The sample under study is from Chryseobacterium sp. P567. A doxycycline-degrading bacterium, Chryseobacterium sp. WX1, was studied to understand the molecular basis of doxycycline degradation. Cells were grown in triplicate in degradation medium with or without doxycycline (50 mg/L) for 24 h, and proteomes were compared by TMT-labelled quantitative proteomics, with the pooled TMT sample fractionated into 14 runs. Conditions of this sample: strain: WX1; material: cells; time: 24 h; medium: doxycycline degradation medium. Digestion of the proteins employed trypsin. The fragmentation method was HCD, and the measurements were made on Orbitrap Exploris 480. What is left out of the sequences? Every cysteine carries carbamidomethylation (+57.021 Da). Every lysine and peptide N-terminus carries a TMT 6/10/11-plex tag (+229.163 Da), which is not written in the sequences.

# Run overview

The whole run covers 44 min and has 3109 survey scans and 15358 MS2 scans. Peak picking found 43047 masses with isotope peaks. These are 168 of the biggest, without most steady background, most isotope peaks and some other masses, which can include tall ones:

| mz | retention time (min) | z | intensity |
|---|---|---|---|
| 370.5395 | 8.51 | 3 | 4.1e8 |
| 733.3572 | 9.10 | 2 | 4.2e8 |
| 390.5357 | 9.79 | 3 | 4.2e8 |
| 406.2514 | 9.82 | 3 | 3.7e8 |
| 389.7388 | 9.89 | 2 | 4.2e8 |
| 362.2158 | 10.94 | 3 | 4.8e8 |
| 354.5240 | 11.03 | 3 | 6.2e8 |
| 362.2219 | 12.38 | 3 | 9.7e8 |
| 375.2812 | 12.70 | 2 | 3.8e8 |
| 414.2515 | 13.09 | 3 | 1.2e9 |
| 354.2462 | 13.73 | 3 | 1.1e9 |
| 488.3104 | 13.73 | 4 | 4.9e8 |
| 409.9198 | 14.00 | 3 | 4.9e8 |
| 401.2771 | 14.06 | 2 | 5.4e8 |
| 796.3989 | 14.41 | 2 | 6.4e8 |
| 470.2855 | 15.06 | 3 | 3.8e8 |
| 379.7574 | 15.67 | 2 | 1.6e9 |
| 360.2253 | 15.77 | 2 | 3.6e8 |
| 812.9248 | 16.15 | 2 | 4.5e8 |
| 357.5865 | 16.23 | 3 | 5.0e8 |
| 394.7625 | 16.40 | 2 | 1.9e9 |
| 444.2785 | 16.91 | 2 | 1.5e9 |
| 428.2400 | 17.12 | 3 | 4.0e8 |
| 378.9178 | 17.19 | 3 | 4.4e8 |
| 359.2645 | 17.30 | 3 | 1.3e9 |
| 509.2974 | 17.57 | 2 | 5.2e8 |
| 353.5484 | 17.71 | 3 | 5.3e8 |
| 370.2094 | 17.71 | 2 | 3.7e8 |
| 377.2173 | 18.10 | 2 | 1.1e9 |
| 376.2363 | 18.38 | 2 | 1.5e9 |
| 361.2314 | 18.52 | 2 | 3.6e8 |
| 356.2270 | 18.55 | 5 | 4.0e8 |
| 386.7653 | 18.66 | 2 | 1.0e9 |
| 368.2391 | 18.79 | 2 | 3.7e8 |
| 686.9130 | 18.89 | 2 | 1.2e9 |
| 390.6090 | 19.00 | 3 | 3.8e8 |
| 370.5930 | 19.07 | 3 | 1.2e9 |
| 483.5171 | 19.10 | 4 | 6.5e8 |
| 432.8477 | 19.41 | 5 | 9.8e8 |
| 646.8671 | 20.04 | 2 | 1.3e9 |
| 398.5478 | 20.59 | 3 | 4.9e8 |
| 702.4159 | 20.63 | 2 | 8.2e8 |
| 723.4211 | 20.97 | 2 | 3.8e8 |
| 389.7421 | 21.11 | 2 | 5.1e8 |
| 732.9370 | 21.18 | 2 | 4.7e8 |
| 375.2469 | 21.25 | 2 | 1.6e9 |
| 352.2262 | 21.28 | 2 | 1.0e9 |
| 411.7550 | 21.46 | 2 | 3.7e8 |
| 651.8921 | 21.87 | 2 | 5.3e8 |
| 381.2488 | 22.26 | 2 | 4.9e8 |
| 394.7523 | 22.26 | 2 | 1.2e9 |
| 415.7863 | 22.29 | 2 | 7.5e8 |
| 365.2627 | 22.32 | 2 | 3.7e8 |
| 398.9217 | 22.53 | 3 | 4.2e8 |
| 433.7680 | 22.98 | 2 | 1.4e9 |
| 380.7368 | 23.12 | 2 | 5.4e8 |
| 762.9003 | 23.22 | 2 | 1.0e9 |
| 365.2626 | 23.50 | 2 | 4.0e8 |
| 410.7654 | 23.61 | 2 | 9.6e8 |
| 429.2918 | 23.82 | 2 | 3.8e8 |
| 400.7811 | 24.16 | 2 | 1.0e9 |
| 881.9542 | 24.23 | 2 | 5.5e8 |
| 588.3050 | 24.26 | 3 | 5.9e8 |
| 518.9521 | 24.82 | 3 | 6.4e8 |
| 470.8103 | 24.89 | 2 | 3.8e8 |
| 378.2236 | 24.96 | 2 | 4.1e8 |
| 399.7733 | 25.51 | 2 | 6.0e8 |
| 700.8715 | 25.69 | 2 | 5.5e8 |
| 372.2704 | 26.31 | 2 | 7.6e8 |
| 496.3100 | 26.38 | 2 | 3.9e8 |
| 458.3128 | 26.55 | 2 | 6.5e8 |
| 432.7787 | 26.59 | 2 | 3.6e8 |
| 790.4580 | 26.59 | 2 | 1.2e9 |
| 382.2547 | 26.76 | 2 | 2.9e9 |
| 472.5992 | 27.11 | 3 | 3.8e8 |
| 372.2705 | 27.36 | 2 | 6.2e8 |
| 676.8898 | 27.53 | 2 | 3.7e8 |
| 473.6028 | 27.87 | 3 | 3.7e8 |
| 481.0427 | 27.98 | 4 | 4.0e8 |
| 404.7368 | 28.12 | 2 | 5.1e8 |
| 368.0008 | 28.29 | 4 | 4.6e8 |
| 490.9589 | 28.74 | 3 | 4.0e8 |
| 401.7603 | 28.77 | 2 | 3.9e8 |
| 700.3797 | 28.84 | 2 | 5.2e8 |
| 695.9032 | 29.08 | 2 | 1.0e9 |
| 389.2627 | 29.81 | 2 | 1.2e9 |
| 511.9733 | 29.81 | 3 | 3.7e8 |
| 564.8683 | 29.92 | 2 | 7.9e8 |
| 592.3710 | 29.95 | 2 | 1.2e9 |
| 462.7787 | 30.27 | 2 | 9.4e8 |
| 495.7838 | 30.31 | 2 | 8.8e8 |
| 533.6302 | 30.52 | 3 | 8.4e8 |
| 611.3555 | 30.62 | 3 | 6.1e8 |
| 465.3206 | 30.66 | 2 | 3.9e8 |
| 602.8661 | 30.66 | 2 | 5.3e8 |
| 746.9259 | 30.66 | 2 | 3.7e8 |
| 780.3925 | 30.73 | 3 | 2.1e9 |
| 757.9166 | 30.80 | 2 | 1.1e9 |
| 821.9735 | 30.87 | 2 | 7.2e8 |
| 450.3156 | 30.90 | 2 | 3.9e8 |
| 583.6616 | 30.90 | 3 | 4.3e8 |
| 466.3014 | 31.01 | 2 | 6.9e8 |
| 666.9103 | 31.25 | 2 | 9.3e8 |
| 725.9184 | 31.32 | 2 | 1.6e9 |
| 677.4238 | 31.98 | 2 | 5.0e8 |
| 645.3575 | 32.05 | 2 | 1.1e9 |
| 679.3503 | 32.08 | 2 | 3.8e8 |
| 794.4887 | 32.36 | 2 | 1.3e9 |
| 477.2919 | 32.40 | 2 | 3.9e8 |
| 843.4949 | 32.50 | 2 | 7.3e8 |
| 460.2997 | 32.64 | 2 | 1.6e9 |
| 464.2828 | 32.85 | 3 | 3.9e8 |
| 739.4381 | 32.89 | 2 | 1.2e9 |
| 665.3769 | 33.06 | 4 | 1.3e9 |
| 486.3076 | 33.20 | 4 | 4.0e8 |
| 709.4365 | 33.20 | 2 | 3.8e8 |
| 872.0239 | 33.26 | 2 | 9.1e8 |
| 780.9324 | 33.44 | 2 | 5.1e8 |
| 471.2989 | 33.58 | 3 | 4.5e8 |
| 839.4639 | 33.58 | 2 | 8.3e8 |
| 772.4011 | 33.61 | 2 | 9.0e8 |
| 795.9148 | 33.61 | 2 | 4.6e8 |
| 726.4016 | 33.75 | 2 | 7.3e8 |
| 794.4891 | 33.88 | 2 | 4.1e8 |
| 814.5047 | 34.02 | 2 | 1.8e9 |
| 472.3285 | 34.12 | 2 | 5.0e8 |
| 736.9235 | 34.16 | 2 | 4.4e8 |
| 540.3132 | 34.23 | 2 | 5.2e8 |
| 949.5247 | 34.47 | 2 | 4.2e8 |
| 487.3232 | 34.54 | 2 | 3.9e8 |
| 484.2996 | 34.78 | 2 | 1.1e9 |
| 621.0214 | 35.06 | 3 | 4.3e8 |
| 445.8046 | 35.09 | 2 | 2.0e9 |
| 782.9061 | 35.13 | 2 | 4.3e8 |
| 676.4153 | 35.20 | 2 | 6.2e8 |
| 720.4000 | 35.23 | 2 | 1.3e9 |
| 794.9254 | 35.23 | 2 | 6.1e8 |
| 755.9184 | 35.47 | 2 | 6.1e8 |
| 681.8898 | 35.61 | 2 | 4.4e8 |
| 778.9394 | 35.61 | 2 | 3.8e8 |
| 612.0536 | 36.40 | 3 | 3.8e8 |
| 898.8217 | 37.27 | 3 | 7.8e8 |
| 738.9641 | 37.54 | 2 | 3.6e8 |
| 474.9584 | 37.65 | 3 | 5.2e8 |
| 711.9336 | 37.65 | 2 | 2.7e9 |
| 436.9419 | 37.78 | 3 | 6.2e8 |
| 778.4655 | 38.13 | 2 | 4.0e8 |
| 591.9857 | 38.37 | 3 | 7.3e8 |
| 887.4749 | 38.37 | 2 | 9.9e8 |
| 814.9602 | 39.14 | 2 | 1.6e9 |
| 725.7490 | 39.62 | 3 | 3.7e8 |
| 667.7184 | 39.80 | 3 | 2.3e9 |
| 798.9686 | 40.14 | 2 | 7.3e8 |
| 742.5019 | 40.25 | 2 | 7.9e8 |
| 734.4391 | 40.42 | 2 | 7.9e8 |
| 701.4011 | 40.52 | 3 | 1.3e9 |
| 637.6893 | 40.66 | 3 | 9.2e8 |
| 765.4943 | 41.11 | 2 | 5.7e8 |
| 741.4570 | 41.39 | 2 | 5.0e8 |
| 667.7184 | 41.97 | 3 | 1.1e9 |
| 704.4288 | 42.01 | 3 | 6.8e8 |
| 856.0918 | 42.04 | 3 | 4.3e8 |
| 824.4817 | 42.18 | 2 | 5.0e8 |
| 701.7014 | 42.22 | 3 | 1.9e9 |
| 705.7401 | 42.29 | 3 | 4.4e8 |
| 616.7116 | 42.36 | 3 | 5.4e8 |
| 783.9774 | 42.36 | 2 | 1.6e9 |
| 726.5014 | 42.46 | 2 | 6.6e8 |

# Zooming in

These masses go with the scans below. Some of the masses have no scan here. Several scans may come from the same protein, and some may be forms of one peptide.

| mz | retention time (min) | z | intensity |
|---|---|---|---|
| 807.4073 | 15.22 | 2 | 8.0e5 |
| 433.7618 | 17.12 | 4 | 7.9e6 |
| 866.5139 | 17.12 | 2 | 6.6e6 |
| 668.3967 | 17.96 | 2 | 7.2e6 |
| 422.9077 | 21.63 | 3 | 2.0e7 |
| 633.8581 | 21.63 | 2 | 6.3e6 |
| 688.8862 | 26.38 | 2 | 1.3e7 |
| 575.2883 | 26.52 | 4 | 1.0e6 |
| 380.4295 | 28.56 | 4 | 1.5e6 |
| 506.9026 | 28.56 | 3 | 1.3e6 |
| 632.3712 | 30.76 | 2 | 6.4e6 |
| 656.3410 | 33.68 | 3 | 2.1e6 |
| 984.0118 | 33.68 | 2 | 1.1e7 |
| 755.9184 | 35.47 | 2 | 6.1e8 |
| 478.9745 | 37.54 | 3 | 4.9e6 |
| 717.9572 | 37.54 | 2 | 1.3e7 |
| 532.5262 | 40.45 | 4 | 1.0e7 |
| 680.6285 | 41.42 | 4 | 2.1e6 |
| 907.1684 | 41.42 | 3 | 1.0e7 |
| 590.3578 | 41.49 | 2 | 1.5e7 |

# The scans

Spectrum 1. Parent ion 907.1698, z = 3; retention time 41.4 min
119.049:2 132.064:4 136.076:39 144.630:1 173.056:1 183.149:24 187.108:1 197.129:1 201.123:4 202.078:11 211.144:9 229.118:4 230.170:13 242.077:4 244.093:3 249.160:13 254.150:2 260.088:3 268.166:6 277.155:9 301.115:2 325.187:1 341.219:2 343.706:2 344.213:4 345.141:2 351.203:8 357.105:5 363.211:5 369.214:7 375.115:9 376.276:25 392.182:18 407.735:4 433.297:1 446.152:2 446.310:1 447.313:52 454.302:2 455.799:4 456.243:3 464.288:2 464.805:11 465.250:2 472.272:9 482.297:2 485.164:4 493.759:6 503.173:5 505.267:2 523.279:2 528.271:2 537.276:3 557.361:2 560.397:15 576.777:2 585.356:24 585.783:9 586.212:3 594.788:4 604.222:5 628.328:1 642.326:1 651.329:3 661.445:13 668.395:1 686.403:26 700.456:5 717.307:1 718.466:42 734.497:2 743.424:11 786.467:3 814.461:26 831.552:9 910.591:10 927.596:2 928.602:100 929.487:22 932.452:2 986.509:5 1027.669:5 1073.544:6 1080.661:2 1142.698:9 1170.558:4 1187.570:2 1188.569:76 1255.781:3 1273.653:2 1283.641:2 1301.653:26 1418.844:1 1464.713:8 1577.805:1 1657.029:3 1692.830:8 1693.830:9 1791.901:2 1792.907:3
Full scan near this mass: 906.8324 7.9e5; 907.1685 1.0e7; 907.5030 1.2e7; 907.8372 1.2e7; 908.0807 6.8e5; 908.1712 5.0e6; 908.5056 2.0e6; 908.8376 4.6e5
Leading candidate: NQLTGADGSDIYIDVPIGTIAK (confidence 99%)
Protein: a variant or close relative of GTPase Obg (obg, A0A0N0ZXZ9, Chryseobacterium indologenes)
Marked peaks:
* 928.60 = y7
* 1188.57 = b10
* 447.31 = y2
* 718.47 = y5
* 136.08 = imm. Y
* 814.46 = b6
* 686.40 = b4
* 1301.65 = b11
* 376.28 = y1
* 585.36 = b3
* 183.15 = int PI-CO
* 929.49 = b7
* 392.18 = int DIY
* 560.40 = y3
* 249.16 = int IY-CO
* 230.17 = tag ion
* 661.45 = y4
* 464.81 = y7++
* 743.42 = b5
* 910.59 = y7-H2O
* 472.27 = b2
* 1142.70 = y9
* 211.14 = int PI
* 831.55 = y6
* 1693.83 = b14 13C
* 375.12 = int DGSD
* 277.16 = int IY
* 1464.71 = b12
* 1692.83 = b14
* 369.21 = int PIGT
* 268.17 = int PIG
* 1073.54 = b9
* 1027.67 = y8
* 700.46 = y5-H2O
* 986.51 = b8
* 242.08 = int DGS-H2O
* 201.12 = int DI-CO
* 1170.56 = b10-H2O
* 344.21 = b1
* 229.12 = int DI
* 455.80 = y7-H2O++
* 260.09 = int DGS
* 244.09 = int GAD
* 1255.78 = y10
* 1792.91 = b15 13C
* 786.47 = a6
* 345.14 = int TGAD
* 557.36 = a3
* 1273.65 = a11
* 482.30 = int PIGTI
* 1791.90 = b15
* 505.27 = int DIYI
* 301.12 = int GADG
* 1283.64 = b11-H2O
* 173.06 = int DG
* 668.40 = b4-H2O
* 197.13 = int VP
* 1418.84 = y11
* 1577.81 = b13

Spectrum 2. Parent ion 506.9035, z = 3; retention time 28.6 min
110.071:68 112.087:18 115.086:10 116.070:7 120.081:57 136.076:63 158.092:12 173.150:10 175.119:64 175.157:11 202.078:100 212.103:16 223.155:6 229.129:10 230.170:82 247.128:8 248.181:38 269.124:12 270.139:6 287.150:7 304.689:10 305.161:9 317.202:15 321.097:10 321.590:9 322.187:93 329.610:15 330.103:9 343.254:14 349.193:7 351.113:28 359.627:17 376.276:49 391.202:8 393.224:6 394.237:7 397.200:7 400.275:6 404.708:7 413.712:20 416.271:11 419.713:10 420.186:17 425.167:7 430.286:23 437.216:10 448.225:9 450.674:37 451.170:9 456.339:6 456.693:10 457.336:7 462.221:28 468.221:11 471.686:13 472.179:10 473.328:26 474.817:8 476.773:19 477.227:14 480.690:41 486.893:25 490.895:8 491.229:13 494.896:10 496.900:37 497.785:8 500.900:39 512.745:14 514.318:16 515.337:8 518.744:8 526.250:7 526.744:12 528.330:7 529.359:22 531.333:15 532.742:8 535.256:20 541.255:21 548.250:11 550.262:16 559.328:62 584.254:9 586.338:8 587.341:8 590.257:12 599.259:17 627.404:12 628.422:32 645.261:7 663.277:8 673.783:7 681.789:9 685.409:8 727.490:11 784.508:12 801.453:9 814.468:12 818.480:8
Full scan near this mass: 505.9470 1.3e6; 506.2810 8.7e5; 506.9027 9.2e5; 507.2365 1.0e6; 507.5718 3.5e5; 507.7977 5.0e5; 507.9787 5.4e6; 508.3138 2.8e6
Leading candidate: SLEIENEDFR and a calcium ion in place of two protons (+37.947 Da), position not fixed by the fragments (confidence 90%)
Protein: Cytochrome c oxidase accessory protein CcoG (ccoG, A0A411DLJ7, Chryseobacterium indologenes)
Marked peaks:
* 322.19 = y2
* 230.17 = tag ion
* 175.12 = y1
* 559.33 = b3
* 120.08 = imm. F
* 480.69 = y7++
* 500.90 = p-H2O+++
* 351.11 = y5-NH3++
* 430.29 = b2
* 112.09 = imm. R-NH3
* 420.19 = y3-NH3
* 359.63 = y5++
* 317.20 = b1
* 531.33 = a3
* 471.69 = y7-H2O++
* 158.09 = y1-NH3
* 472.18 = y7-NH3++
* 437.22 = y3
* 801.45 = b5
* 305.16 = y2-NH3

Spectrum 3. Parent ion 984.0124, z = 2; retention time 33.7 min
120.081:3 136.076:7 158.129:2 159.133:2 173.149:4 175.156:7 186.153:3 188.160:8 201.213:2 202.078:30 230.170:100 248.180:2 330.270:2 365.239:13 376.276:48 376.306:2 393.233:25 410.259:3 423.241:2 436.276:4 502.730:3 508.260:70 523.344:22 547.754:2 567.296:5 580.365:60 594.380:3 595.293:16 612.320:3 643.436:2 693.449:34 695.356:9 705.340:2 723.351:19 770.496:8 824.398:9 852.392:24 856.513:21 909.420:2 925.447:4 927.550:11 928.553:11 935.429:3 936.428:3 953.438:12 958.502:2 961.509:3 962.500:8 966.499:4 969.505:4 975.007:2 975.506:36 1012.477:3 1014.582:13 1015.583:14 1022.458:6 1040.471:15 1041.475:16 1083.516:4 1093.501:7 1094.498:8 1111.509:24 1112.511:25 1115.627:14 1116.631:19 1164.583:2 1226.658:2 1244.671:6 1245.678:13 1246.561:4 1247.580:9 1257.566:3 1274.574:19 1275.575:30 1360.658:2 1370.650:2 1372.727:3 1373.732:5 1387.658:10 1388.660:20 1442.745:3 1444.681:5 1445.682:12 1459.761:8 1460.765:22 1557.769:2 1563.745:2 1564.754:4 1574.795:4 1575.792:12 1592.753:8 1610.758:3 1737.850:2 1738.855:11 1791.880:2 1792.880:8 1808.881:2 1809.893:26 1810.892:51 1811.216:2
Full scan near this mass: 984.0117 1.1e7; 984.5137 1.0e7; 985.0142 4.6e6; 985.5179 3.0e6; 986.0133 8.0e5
Leading candidate: YDSQETSAYLGFK (confidence 99%)
Protein: Beta-ketoacyl-[acyl-carrier-protein] synthase III (fabH, A0A411DIT0, Chryseobacterium indologenes)
Marked peaks:
* 230.17 = tag ion
* 508.26 = b2
* 580.37 = y3
* 376.28 = y1
* 975.51 = p-NH3++
* 693.45 = y4
* 1275.58 = b9 13C
* 1112.51 = b8 13C
* 393.23 = b1
* 852.39 = b5
* 1111.51 = b8
* 523.34 = y2
* 856.51 = y5
* 1274.57 = b9
* 723.35 = b4
* 1116.63 = y8 13C
* 1041.48 = b7 13C
* 595.29 = b3
* 1040.47 = b7
* 1115.63 = y8
* 1015.58 = y7 13C
* 365.24 = a1
* 1014.58 = y7
* 953.44 = b6
* 928.55 = y6 13C
* 927.55 = y6
* 1387.66 = b10
* 695.36 = a4
* 824.40 = a5
* 1459.76 = y11
* 1094.50 = b8-H2O 13C
* 136.08 = imm. Y
* 1093.50 = b8-H2O
* 1022.46 = b7-H2O
* 1244.67 = y9
* 1444.68 = b11
* 567.30 = a3
* 1083.52 = a8
* 925.45 = a6
* 1574.80 = y12
* 1012.48 = a7
* 1442.75 = y11-NH3
* 120.08 = imm. F
* 936.43 = b6-H2O 13C
* 935.43 = b6-H2O
* 1372.73 = y10
* 1557.77 = y12-NH3
* 705.34 = b4-H2O
* 975.01 = p-H2O++
* 1226.66 = y9-H2O

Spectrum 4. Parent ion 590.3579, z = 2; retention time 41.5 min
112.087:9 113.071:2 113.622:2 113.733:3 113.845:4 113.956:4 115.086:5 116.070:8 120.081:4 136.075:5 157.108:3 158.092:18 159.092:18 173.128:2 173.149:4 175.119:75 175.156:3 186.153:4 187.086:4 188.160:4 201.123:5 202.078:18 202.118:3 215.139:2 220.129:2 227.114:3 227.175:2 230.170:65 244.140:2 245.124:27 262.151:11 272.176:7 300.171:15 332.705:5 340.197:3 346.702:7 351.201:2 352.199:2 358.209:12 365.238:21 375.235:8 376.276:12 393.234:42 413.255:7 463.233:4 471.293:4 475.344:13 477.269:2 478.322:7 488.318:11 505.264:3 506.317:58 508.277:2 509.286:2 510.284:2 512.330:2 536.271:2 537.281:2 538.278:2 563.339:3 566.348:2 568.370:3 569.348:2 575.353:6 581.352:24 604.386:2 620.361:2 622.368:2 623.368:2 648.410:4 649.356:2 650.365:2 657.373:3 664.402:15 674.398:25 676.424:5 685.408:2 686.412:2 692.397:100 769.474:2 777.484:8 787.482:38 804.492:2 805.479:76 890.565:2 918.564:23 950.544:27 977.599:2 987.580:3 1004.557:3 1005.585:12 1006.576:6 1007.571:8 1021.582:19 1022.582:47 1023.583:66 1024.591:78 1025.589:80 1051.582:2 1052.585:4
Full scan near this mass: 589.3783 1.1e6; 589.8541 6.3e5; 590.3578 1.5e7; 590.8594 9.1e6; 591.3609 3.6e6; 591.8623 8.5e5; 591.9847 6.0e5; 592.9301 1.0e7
Leading candidate: YLWILSR (confidence 99%)
Protein: Outer membrane lipoprotein Blc (EU348_16600, A0A411DQS0, Chryseobacterium indologenes)
Marked peaks:
* 692.40 = b3
* 805.48 = b4
* 175.12 = y1
* 230.17 = tag ion
* 506.32 = b2
* 393.23 = b1
* 787.48 = y6
* 245.12 = y2-NH3
* 674.40 = y5
* 581.35 = p-H2O++
* 918.56 = b5
* 365.24 = a1
* 159.09 = imm. W
* 158.09 = y1-NH3
* 664.40 = a3
* 300.17 = int LW
* 358.21 = y3-NH3
* 262.15 = y2
* 488.32 = y4
* 112.09 = imm. R-NH3
* 777.48 = a4
* 375.24 = y3
* 478.32 = a2
* 272.18 = int LW-CO
* 413.26 = int LWI
* 136.08 = imm. Y
* 201.12 = int LS
* 471.29 = y4-NH3
* 657.37 = y5-NH3
* 987.58 = b6-H2O
* 157.11 = y1-H2O
* 769.47 = y6-H2O
* 173.13 = int LS-CO
* 227.18 = int IL
* 890.57 = a5
* 244.14 = y2-H2O

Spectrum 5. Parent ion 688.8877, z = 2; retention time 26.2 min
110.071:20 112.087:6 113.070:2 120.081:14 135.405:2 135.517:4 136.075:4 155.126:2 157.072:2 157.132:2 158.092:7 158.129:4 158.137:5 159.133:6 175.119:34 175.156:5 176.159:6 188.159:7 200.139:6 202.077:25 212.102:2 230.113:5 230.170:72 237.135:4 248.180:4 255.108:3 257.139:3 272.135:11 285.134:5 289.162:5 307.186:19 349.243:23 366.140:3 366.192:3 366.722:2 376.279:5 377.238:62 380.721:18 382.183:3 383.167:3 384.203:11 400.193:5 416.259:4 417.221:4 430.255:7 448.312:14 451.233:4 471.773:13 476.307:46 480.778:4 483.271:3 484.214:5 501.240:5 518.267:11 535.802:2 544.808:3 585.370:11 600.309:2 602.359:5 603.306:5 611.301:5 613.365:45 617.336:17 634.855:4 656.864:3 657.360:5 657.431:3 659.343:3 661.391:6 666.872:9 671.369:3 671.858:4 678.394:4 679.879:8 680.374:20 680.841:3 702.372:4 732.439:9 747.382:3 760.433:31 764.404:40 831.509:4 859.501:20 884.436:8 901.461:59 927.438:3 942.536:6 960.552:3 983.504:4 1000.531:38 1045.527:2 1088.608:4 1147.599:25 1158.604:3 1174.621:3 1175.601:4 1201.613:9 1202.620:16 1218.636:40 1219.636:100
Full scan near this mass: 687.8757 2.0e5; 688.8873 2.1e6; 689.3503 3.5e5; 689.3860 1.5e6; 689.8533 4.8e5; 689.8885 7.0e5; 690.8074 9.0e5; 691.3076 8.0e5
Leading candidate: FVHFVTQNR (confidence 99%)
Protein: Signal peptide peptidase SppA (sppA, A0A411DK62, Chryseobacterium indologenes)
Marked peaks:
* 230.17 = tag ion
* 377.24 = b1
* 901.46 = y7
* 476.31 = b2
* 613.37 = b3
* 764.40 = y6
* 1000.53 = y8
* 175.12 = y1
* 760.43 = b4
* 349.24 = a1
* 680.37 = p-NH3++
* 859.50 = b5
* 110.07 = imm. H
* 380.72 = b4++
* 617.34 = y5
* 120.08 = imm. F
* 448.31 = a2
* 471.77 = b6-H2O++
* 585.37 = a3
* 384.20 = int VHF
* 518.27 = y4
* 272.14 = y2-NH3
* 732.44 = a4
* 679.88 = p-H2O++
* 884.44 = y7-NH3
* 430.26 = b5++
* 158.09 = y1-NH3
* 112.09 = imm. R-NH3
* 942.54 = b6-H2O
* 230.11 = int TQ
* 289.16 = y2
* 285.13 = int HF
* 501.24 = y4-NH3
* 400.19 = y3-NH3
* 237.14 = int VH
* 831.51 = a5
* 983.50 = y8-NH3
* 451.23 = y7++
* 1088.61 = b7
* 417.22 = y3
* 480.78 = b6++
* 747.38 = y6-NH3
* 960.55 = b6
* 257.14 = int HF-CO
* 544.81 = b7++
* 483.27 = int VHFV
* 600.31 = y5-NH3
* 535.80 = b7-H2O++
* 212.10 = int TQ-H2O

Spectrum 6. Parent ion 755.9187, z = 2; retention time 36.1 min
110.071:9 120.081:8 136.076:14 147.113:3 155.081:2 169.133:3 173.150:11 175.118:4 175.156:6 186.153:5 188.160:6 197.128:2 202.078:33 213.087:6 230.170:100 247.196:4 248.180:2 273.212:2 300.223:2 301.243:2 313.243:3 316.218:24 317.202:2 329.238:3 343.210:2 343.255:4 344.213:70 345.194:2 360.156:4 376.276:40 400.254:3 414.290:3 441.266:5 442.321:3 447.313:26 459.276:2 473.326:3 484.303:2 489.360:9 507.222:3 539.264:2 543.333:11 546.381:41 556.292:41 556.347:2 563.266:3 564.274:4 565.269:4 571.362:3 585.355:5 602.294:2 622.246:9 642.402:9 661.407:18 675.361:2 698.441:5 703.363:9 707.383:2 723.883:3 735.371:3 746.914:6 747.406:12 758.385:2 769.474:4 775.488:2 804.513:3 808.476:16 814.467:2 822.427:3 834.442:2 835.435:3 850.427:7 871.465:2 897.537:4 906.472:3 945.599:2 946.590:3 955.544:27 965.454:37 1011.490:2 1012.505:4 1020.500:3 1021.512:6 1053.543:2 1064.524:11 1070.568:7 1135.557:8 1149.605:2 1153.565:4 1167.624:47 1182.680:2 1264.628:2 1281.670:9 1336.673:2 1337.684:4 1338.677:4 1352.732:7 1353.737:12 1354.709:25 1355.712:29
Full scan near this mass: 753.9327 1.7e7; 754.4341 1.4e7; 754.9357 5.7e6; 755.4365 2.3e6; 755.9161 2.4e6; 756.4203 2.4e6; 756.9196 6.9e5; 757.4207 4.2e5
Leading candidate: NPDFFDVAK (confidence 99%)
Protein: YceI family protein (EU348_01150, A0A411DHL6, Chryseobacterium indologenes)
Marked peaks:
* 230.17 = tag ion
* 344.21 = b1
* 1167.62 = y8
* 556.29 = b3
* 546.38 = y3
* 376.28 = y1
* 965.45 = b6
* 955.54 = y6
* 447.31 = y2
* 316.22 = a1
* 661.41 = y4
* 808.48 = y5
* 747.41 = p-NH3++
* 1064.52 = b7
* 622.25 = int PDFFD
* 703.36 = b4
* 120.08 = imm. F
* 1135.56 = b8
* 850.43 = b5
* 1070.57 = y7
* 746.91 = p-H2O++
* 213.09 = int PD
* 441.27 = b2
* 360.16 = int PDF
* 507.22 = int PDFF
* 675.36 = a4
* 1149.61 = y8-H2O
* 1053.54 = y7-NH3
* 539.26 = b3-NH3

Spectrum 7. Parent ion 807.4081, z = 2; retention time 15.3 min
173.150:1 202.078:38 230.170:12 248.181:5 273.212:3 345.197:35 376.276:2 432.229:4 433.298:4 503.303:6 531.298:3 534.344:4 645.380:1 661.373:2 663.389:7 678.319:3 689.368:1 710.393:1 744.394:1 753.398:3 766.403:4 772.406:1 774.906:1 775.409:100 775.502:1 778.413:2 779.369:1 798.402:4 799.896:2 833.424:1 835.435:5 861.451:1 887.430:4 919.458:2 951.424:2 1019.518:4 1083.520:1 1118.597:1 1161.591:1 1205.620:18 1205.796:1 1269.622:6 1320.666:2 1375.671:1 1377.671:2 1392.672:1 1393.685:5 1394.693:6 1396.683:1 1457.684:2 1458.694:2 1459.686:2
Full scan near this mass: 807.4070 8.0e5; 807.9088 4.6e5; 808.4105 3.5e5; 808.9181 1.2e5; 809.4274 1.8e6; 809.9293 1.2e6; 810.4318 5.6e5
Leading candidate: N(+0.98)SVGTM(+15.99)DETGK (confidence 99%)
Protein: Cytochrome c oxidase accessory protein CcoG (ccoG, A0A411DLJ7, Chryseobacterium indologenes)
Marked peaks:
* 775.41 = p-CH4SO++
* 345.20 = b1
* 1205.62 = y10-CH4SO
* 230.17 = tag ion
* 663.39 = y4
* 503.30 = a3
* 1269.62 = y10
* 534.34 = y3
* 1019.52 = y8-CH4SO
* 887.43 = b7-CH4SO
* 798.40 = p-H2O++
* 432.23 = b2
* 433.30 = y2
* 531.30 = b3
* 376.28 = y1
* 661.37 = a5
* 778.41 = y5
* 951.42 = b7
* 689.37 = b5
* 861.45 = y6-CH4SO
* 1118.60 = y9-CH4SO
* 772.41 = b6-CH4SO
* 1083.52 = y8
* 645.38 = y4-H2O

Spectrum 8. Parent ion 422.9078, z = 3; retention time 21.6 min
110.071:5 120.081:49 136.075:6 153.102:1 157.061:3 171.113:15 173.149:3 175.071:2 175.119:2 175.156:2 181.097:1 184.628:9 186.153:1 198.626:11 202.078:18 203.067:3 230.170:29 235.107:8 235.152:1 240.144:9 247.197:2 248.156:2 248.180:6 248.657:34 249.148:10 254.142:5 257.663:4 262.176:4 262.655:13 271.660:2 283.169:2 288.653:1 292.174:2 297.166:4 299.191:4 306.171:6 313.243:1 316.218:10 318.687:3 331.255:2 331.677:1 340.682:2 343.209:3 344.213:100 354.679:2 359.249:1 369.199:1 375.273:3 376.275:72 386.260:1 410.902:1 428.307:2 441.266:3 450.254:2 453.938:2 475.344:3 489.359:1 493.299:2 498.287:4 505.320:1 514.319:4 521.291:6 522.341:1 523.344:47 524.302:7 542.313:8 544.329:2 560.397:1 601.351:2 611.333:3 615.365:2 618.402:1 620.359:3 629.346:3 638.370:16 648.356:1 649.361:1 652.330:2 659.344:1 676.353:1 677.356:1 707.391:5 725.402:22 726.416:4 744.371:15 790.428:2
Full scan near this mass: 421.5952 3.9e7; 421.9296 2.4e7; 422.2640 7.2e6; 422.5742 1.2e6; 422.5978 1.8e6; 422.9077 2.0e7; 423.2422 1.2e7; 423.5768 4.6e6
Leading candidate: NPTSDFK (confidence 98%)
Protein: YceI family protein (EU348_01150, A0A411DHL6, Chryseobacterium indologenes)
Marked peaks:
* 344.21 = b1
* 376.28 = y1
* 120.08 = imm. F
* 523.34 = y2
* 230.17 = tag ion
* 725.40 = y4
* 638.37 = y3
* 744.37 = b5
* 316.22 = a1
* 542.31 = b3
* 524.30 = b3-H2O
* 707.39 = y4-H2O
* 514.32 = a3
* 262.18 = y2++
* 441.27 = b2
* 629.35 = b4
* 203.07 = int SD
* 620.36 = y3-H2O
* 611.33 = b4-H2O
* 601.35 = a4
* 175.07 = int SD-CO
* 359.25 = y1-NH3

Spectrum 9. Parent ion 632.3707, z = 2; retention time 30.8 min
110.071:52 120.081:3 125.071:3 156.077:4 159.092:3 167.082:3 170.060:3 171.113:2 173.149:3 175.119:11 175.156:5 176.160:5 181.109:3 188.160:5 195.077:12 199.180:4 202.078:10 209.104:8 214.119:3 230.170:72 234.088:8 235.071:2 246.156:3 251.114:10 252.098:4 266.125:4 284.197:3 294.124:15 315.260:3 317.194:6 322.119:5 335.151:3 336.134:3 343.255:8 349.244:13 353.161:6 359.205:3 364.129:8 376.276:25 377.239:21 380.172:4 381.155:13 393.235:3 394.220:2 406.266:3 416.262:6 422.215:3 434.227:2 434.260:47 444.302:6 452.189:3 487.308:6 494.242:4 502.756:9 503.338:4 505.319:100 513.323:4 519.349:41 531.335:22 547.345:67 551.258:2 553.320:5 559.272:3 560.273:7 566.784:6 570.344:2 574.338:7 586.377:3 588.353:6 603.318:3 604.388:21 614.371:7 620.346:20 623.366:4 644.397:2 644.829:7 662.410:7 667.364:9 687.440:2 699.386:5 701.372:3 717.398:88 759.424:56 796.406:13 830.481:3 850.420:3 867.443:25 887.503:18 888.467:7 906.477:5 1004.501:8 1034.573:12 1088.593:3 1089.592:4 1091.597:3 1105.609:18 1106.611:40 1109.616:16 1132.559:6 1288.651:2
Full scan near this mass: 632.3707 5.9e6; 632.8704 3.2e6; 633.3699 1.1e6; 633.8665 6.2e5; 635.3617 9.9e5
Leading candidate: FGLPDEK (confidence 90%)
Protein: Beta-ketoacyl-[acyl-carrier-protein] synthase III (fabH, A0A411DIT0, Chryseobacterium indologenes)
Marked peaks:
* 505.32 = y2
* 717.40 = y4
* 230.17 = tag ion
* 547.35 = b3
* 759.42 = b5
* 434.26 = b2
* 519.35 = a3
* 376.28 = y1
* 377.24 = b1
* 620.35 = y3
* 887.50 = y6
* 349.24 = a1
* 888.47 = b6
* 487.31 = y2-H2O
* 699.39 = y4-H2O
* 623.37 = p-H2O++
* 406.27 = a2
* 830.48 = y5
* 603.32 = y3-NH3
* 359.21 = y4++
* 120.08 = imm. F
* 644.40 = b4
* 171.11 = int GL

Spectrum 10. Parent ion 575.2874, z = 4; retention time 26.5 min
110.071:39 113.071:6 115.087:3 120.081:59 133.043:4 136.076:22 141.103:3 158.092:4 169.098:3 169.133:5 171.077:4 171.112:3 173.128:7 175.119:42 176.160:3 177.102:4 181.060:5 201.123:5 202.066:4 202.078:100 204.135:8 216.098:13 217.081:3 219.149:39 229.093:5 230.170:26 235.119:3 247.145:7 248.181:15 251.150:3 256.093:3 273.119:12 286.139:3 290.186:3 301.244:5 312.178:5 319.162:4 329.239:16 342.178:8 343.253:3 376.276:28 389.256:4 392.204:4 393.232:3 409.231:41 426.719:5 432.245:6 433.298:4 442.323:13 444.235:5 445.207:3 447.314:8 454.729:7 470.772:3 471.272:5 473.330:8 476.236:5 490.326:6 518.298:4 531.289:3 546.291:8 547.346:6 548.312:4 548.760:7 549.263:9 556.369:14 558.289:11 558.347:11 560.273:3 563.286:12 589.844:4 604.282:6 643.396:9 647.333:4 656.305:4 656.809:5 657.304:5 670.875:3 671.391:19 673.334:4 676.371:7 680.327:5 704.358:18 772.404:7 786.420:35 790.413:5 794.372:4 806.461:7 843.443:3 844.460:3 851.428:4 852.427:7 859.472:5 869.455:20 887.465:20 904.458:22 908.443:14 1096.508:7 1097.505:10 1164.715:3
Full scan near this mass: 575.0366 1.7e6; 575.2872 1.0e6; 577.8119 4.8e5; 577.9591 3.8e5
Leading candidate: VLNDDTVSQGMGFGTHPHR as its M+1 isotope (confidence 99%)
Protein: Pirin family protein (EU348_09400, A0A411DLZ6, Chryseobacterium indologenes)
Marked peaks:
* 120.08 = imm. F
* 175.12 = y1
* 409.23 = y3
* 110.07 = imm. H
* 786.42 = b5
* 230.17 = tag ion
* 887.47 = b6
* 869.46 = b6-H2O
* 671.39 = b4
* 704.36 = y6
* 329.24 = b1
* 556.37 = b3
* 908.44 = y8
* 442.32 = b2
* 216.10 = int SQ
* 273.12 = int SQG
* 1097.51 = y10 13C
* 549.26 = y10++ 13C
* 643.40 = a4
* 546.29 = y4
* 852.43 = y7 13C
* 173.13 = int TV-CO
* 548.76 = y10++
* 454.73 = y8++
* 1096.51 = y10
* 604.28 = y11-NH3++
* 301.24 = a1
* 859.47 = a6
* 312.18 = y2
* 656.81 = y12++ 13C
* 201.12 = int TV
* 158.09 = y1-NH3
* 647.33 = y5
* 392.20 = y3-NH3
* 851.43 = y7
* 656.31 = y12++
* 235.12 = int HP
* 217.08 = int DT

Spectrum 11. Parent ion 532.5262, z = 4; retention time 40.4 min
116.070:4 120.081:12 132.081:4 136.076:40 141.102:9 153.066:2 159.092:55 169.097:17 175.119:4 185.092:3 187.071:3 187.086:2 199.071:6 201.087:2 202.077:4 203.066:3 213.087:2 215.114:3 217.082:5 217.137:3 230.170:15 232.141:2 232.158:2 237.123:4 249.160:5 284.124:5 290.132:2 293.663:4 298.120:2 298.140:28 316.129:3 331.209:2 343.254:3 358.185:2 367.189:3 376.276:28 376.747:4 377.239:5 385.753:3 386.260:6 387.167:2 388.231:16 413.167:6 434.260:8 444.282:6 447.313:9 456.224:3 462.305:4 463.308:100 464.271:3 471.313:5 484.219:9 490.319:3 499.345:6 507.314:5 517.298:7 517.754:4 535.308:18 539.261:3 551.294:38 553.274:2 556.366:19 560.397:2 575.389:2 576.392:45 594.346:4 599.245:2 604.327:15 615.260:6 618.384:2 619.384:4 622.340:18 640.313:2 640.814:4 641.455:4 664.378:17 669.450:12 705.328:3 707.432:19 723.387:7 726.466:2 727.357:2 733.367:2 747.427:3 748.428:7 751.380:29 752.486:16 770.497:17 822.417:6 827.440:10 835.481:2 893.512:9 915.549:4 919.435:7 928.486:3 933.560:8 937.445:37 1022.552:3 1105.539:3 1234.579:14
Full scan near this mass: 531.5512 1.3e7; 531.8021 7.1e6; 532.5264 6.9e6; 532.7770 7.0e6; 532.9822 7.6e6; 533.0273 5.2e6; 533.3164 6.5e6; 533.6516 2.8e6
Leading candidate: FGTSEADPAEWMISK (confidence 99%)
Protein: YceI family protein (EU348_01150, A0A411DHL6, Chryseobacterium indologenes)
Marked peaks:
* 463.31 = y2
* 159.09 = imm. W
* 576.39 = y3
* 937.45 = b7
* 751.38 = b5
* 376.28 = y1
* 298.14 = int PAE
* 707.43 = y4
* 622.34 = b4
* 535.31 = b3
* 169.10 = int PA
* 604.33 = b4-H2O
* 230.17 = tag ion
* 1234.58 = b10
* 120.08 = imm. F
* 893.51 = y5
* 141.10 = int PA-CO
* 484.22 = int PAEW
* 434.26 = b2
* 723.39 = a5
* 919.44 = b7-H2O
* 517.30 = b3-H2O
* 822.42 = b6
* 199.07 = int SE-H2O
* 413.17 = int EADP
* 615.26 = int PAEWM
* 377.24 = b1
* 507.31 = a3
* 284.12 = int ADP
* 217.08 = int SE
* 594.35 = a4
* 1022.55 = y6
* 187.07 = int AD
* 316.13 = int EW
* 185.09 = int DP-CO
* 1105.54 = b9
* 213.09 = int DP
* 733.37 = b5-H2O
* 387.17 = int AEW
* 232.16 = y2++
* 298.12 = int EW-H2O
* 201.09 = int EA

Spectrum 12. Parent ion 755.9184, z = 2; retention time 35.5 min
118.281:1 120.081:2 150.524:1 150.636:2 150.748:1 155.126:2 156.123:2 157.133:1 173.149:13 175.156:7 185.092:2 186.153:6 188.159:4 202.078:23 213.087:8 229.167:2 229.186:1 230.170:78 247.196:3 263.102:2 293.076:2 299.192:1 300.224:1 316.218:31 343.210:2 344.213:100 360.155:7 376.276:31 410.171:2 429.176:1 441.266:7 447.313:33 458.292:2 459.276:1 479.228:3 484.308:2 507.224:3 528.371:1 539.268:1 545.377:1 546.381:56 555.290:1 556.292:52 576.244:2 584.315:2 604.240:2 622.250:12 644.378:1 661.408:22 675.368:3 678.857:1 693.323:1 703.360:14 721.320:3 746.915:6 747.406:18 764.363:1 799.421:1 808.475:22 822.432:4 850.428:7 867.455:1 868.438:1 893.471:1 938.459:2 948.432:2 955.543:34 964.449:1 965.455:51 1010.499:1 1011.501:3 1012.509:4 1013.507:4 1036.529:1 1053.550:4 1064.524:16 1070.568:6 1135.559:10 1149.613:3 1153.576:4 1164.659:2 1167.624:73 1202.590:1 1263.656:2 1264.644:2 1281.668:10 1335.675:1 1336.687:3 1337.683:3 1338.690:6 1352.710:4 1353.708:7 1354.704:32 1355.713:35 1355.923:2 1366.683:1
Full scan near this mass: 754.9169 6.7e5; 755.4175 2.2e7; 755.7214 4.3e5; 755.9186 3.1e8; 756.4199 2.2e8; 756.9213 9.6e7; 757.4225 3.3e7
The same precursor as scan 6. Shared peaks include scan 6's y1, y2, y3, y4, y5, y6, y7 and y8.
Leading candidate: NPDFFDVAK (confidence 99%)
Protein: YceI family protein (EU348_01150, A0A411DHL6, Chryseobacterium indologenes)
Marked peaks:
* 344.21 = b1
* 230.17 = tag ion
* 1167.62 = y8
* 546.38 = y3
* 556.29 = b3
* 965.46 = b6
* 955.54 = y6
* 447.31 = y2
* 316.22 = a1
* 376.28 = y1
* 661.41 = y4
* 808.48 = y5
* 747.41 = p-NH3++
* 1064.52 = b7
* 703.36 = b4
* 622.25 = int PDFFD
* 1135.56 = b8
* 213.09 = int PD
* 850.43 = b5
* 360.16 = int PDF
* 441.27 = b2
* 1070.57 = y7
* 746.92 = p-H2O++
* 822.43 = a5
* 1053.55 = y7-NH3
* 675.37 = a4
* 1149.61 = y8-H2O
* 507.22 = int PDFF
* 721.32 = int PDFFDV
* 410.17 = int DFF
* 120.08 = imm. F
* 584.32 = y8++
* 948.43 = b6-NH3
* 263.10 = int DF
* 185.09 = int PD-CO
* 644.38 = y4-NH3
* 539.27 = b3-NH3
* 1036.53 = a7
* 528.37 = y3-H2O

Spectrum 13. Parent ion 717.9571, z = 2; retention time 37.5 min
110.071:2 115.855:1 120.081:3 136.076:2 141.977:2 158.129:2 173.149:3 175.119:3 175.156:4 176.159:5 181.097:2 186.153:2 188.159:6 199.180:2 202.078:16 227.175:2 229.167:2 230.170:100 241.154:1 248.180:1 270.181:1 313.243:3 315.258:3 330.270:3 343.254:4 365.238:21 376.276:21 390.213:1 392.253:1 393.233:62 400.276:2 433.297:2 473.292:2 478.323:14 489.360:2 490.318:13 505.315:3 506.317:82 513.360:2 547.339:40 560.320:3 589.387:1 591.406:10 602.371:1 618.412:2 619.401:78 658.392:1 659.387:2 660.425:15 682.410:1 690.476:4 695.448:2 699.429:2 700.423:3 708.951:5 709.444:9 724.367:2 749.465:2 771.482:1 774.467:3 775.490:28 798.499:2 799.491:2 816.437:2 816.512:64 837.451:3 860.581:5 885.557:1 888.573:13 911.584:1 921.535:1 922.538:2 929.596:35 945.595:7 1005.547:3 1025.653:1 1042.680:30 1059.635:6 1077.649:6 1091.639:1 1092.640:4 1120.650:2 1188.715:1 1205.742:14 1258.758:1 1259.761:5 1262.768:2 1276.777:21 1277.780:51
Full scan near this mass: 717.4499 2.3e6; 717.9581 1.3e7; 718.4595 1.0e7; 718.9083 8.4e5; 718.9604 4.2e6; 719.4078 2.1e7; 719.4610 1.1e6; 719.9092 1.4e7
Leading candidate: YLIVGLGNK (confidence 95%)
Protein: Peptidyl-tRNA hydrolase (pth, A0A411DR74, Chryseobacterium indologenes)
Marked peaks:
* 230.17 = tag ion
* 506.32 = b2
* 619.40 = b3
* 816.51 = y6
* 393.23 = b1
* 547.34 = y3
* 929.60 = y7
* 1042.68 = y8
* 775.49 = b5
* 365.24 = a1
* 376.28 = y1
* 660.43 = y4
* 478.32 = a2
* 888.57 = b6
* 490.32 = y2
* 591.41 = a3
* 709.44 = p-NH3++
* 945.60 = b7
* 1059.64 = b8
* 860.58 = a6
* 708.95 = p-H2O++
* 700.42 = y5-NH3
* 136.08 = imm. Y
* 473.29 = y2-NH3
* 199.18 = int LI-CO
* 799.49 = y6-NH3
* 227.18 = int LI
* 1025.65 = y8-NH3
* 270.18 = int IVG

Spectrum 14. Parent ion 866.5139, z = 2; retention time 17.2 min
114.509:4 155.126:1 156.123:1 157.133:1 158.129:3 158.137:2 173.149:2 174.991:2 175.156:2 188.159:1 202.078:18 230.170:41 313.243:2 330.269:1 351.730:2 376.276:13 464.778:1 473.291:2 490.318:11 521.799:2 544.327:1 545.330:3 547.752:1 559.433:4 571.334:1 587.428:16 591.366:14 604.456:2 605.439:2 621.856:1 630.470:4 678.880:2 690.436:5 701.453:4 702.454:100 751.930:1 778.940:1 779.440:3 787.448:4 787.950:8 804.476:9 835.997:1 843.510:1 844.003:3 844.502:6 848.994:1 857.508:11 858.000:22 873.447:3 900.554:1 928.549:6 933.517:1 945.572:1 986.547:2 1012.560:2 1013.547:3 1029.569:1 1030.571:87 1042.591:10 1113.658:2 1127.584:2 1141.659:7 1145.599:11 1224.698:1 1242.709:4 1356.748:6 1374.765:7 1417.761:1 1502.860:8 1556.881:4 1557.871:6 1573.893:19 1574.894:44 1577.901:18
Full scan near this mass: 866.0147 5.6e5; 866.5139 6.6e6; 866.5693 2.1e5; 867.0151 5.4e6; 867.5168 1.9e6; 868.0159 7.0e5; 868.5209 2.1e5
Leading candidate: KDPENVTNK (confidence 99%)
Protein: Beta-ketoacyl-[acyl-carrier-protein] synthase III (fabH, A0A411DIT0, Chryseobacterium indologenes)
Marked peaks:
* 702.45 = b2
* 1030.57 = y7
* 230.17 = tag ion
* 858.00 = p-NH3++
* 587.43 = b1
* 591.37 = y3
* 376.28 = y1
* 1145.60 = y8
* 857.51 = p-H2O++
* 490.32 = y2
* 1042.59 = b5
* 804.48 = y5
* 1141.66 = b6
* 1356.75 = b8
* 928.55 = b4
* 690.44 = y4
* 787.45 = y5-NH3
* 559.43 = a1
* 1242.71 = b7
* 1013.55 = y7-NH3
* 1012.56 = y7-H2O
* 473.29 = y2-NH3
* 1113.66 = a6
* 678.88 = b8++
* 1127.58 = y8-H2O
* 521.80 = b5++
* 571.33 = b6++
* 1224.70 = b7-H2O
* 933.52 = y6
* 900.55 = a4
* 621.86 = b7++
* 464.78 = b4++

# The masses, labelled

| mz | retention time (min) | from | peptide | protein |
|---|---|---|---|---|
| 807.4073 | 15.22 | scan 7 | N(+0.98)SVGTM(+15.99)DETGK | ccoG |
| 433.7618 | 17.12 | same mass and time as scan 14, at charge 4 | KDPENVTNK | fabH |
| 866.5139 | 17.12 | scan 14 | KDPENVTNK | fabH |
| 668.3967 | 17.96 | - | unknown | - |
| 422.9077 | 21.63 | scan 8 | NPTSDFK | YceI family protein (A0A411DHL6) |
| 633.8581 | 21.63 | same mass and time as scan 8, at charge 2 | NPTSDFK | YceI family protein (A0A411DHL6) |
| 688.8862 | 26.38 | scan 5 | FVHFVTQNR | sppA |
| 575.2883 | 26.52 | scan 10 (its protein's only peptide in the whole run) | VLNDDTVSQGMGFGTHPHR as its M+1 isotope | Pirin family protein (A0A411DLZ6) (rests on one peptide) |
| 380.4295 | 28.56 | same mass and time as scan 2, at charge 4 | SLEIENEDFR plus a calcium ion in place of two protons (+37.947 Da), site not determined | ccoG |
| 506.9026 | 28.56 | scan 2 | SLEIENEDFR and a calcium ion in place of two protons (+37.947 Da), position not fixed by the fragments | ccoG |
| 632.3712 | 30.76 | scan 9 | FGLPDEK | fabH |
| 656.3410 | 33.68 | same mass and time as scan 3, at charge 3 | YDSQETSAYLGFK | fabH |
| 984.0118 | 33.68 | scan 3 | YDSQETSAYLGFK | fabH |
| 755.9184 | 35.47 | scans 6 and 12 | NPDFFDVAK | YceI family protein (A0A411DHL6) |
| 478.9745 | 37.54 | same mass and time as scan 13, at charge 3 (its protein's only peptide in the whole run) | YLIVGLGNK | pth (rests on one peptide) |
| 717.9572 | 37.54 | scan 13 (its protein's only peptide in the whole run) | YLIVGLGNK | pth (rests on one peptide) |
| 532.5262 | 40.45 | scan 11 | FGTSEADPAEWMISK | YceI family protein (A0A411DHL6) |
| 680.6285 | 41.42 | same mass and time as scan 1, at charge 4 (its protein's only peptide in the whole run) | NQLTGADGSDIYIDVPIGTIAK | a variant or close relative of obg (rests on one peptide) |
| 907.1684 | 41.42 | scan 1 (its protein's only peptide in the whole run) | NQLTGADGSDIYIDVPIGTIAK | a variant or close relative of obg (rests on one peptide) |
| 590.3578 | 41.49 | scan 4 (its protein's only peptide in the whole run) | YLWILSR | Outer membrane lipoprotein Blc (A0A411DQS0) (rests on one peptide) |

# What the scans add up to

- Scans 2 and 7: 2 peptides of Cytochrome c oxidase accessory protein CcoG (ccoG, A0A411DLJ7, Chryseobacterium indologenes). These scans cover residues 10-30 of its 480 residues.
- Scans 3, 9 and 14: 3 peptides of Beta-ketoacyl-[acyl-carrier-protein] synthase III (fabH, A0A411DIT0, Chryseobacterium indologenes). These scans cover residues 50-62, 216-224 and 281-287 of its 340 residues.
- Scans 6, 8, 11 and 12: 3 peptides of YceI family protein (EU348_01150, A0A411DHL6, Chryseobacterium indologenes). These scans cover residues 119-134 and 199-213 of its 225 residues.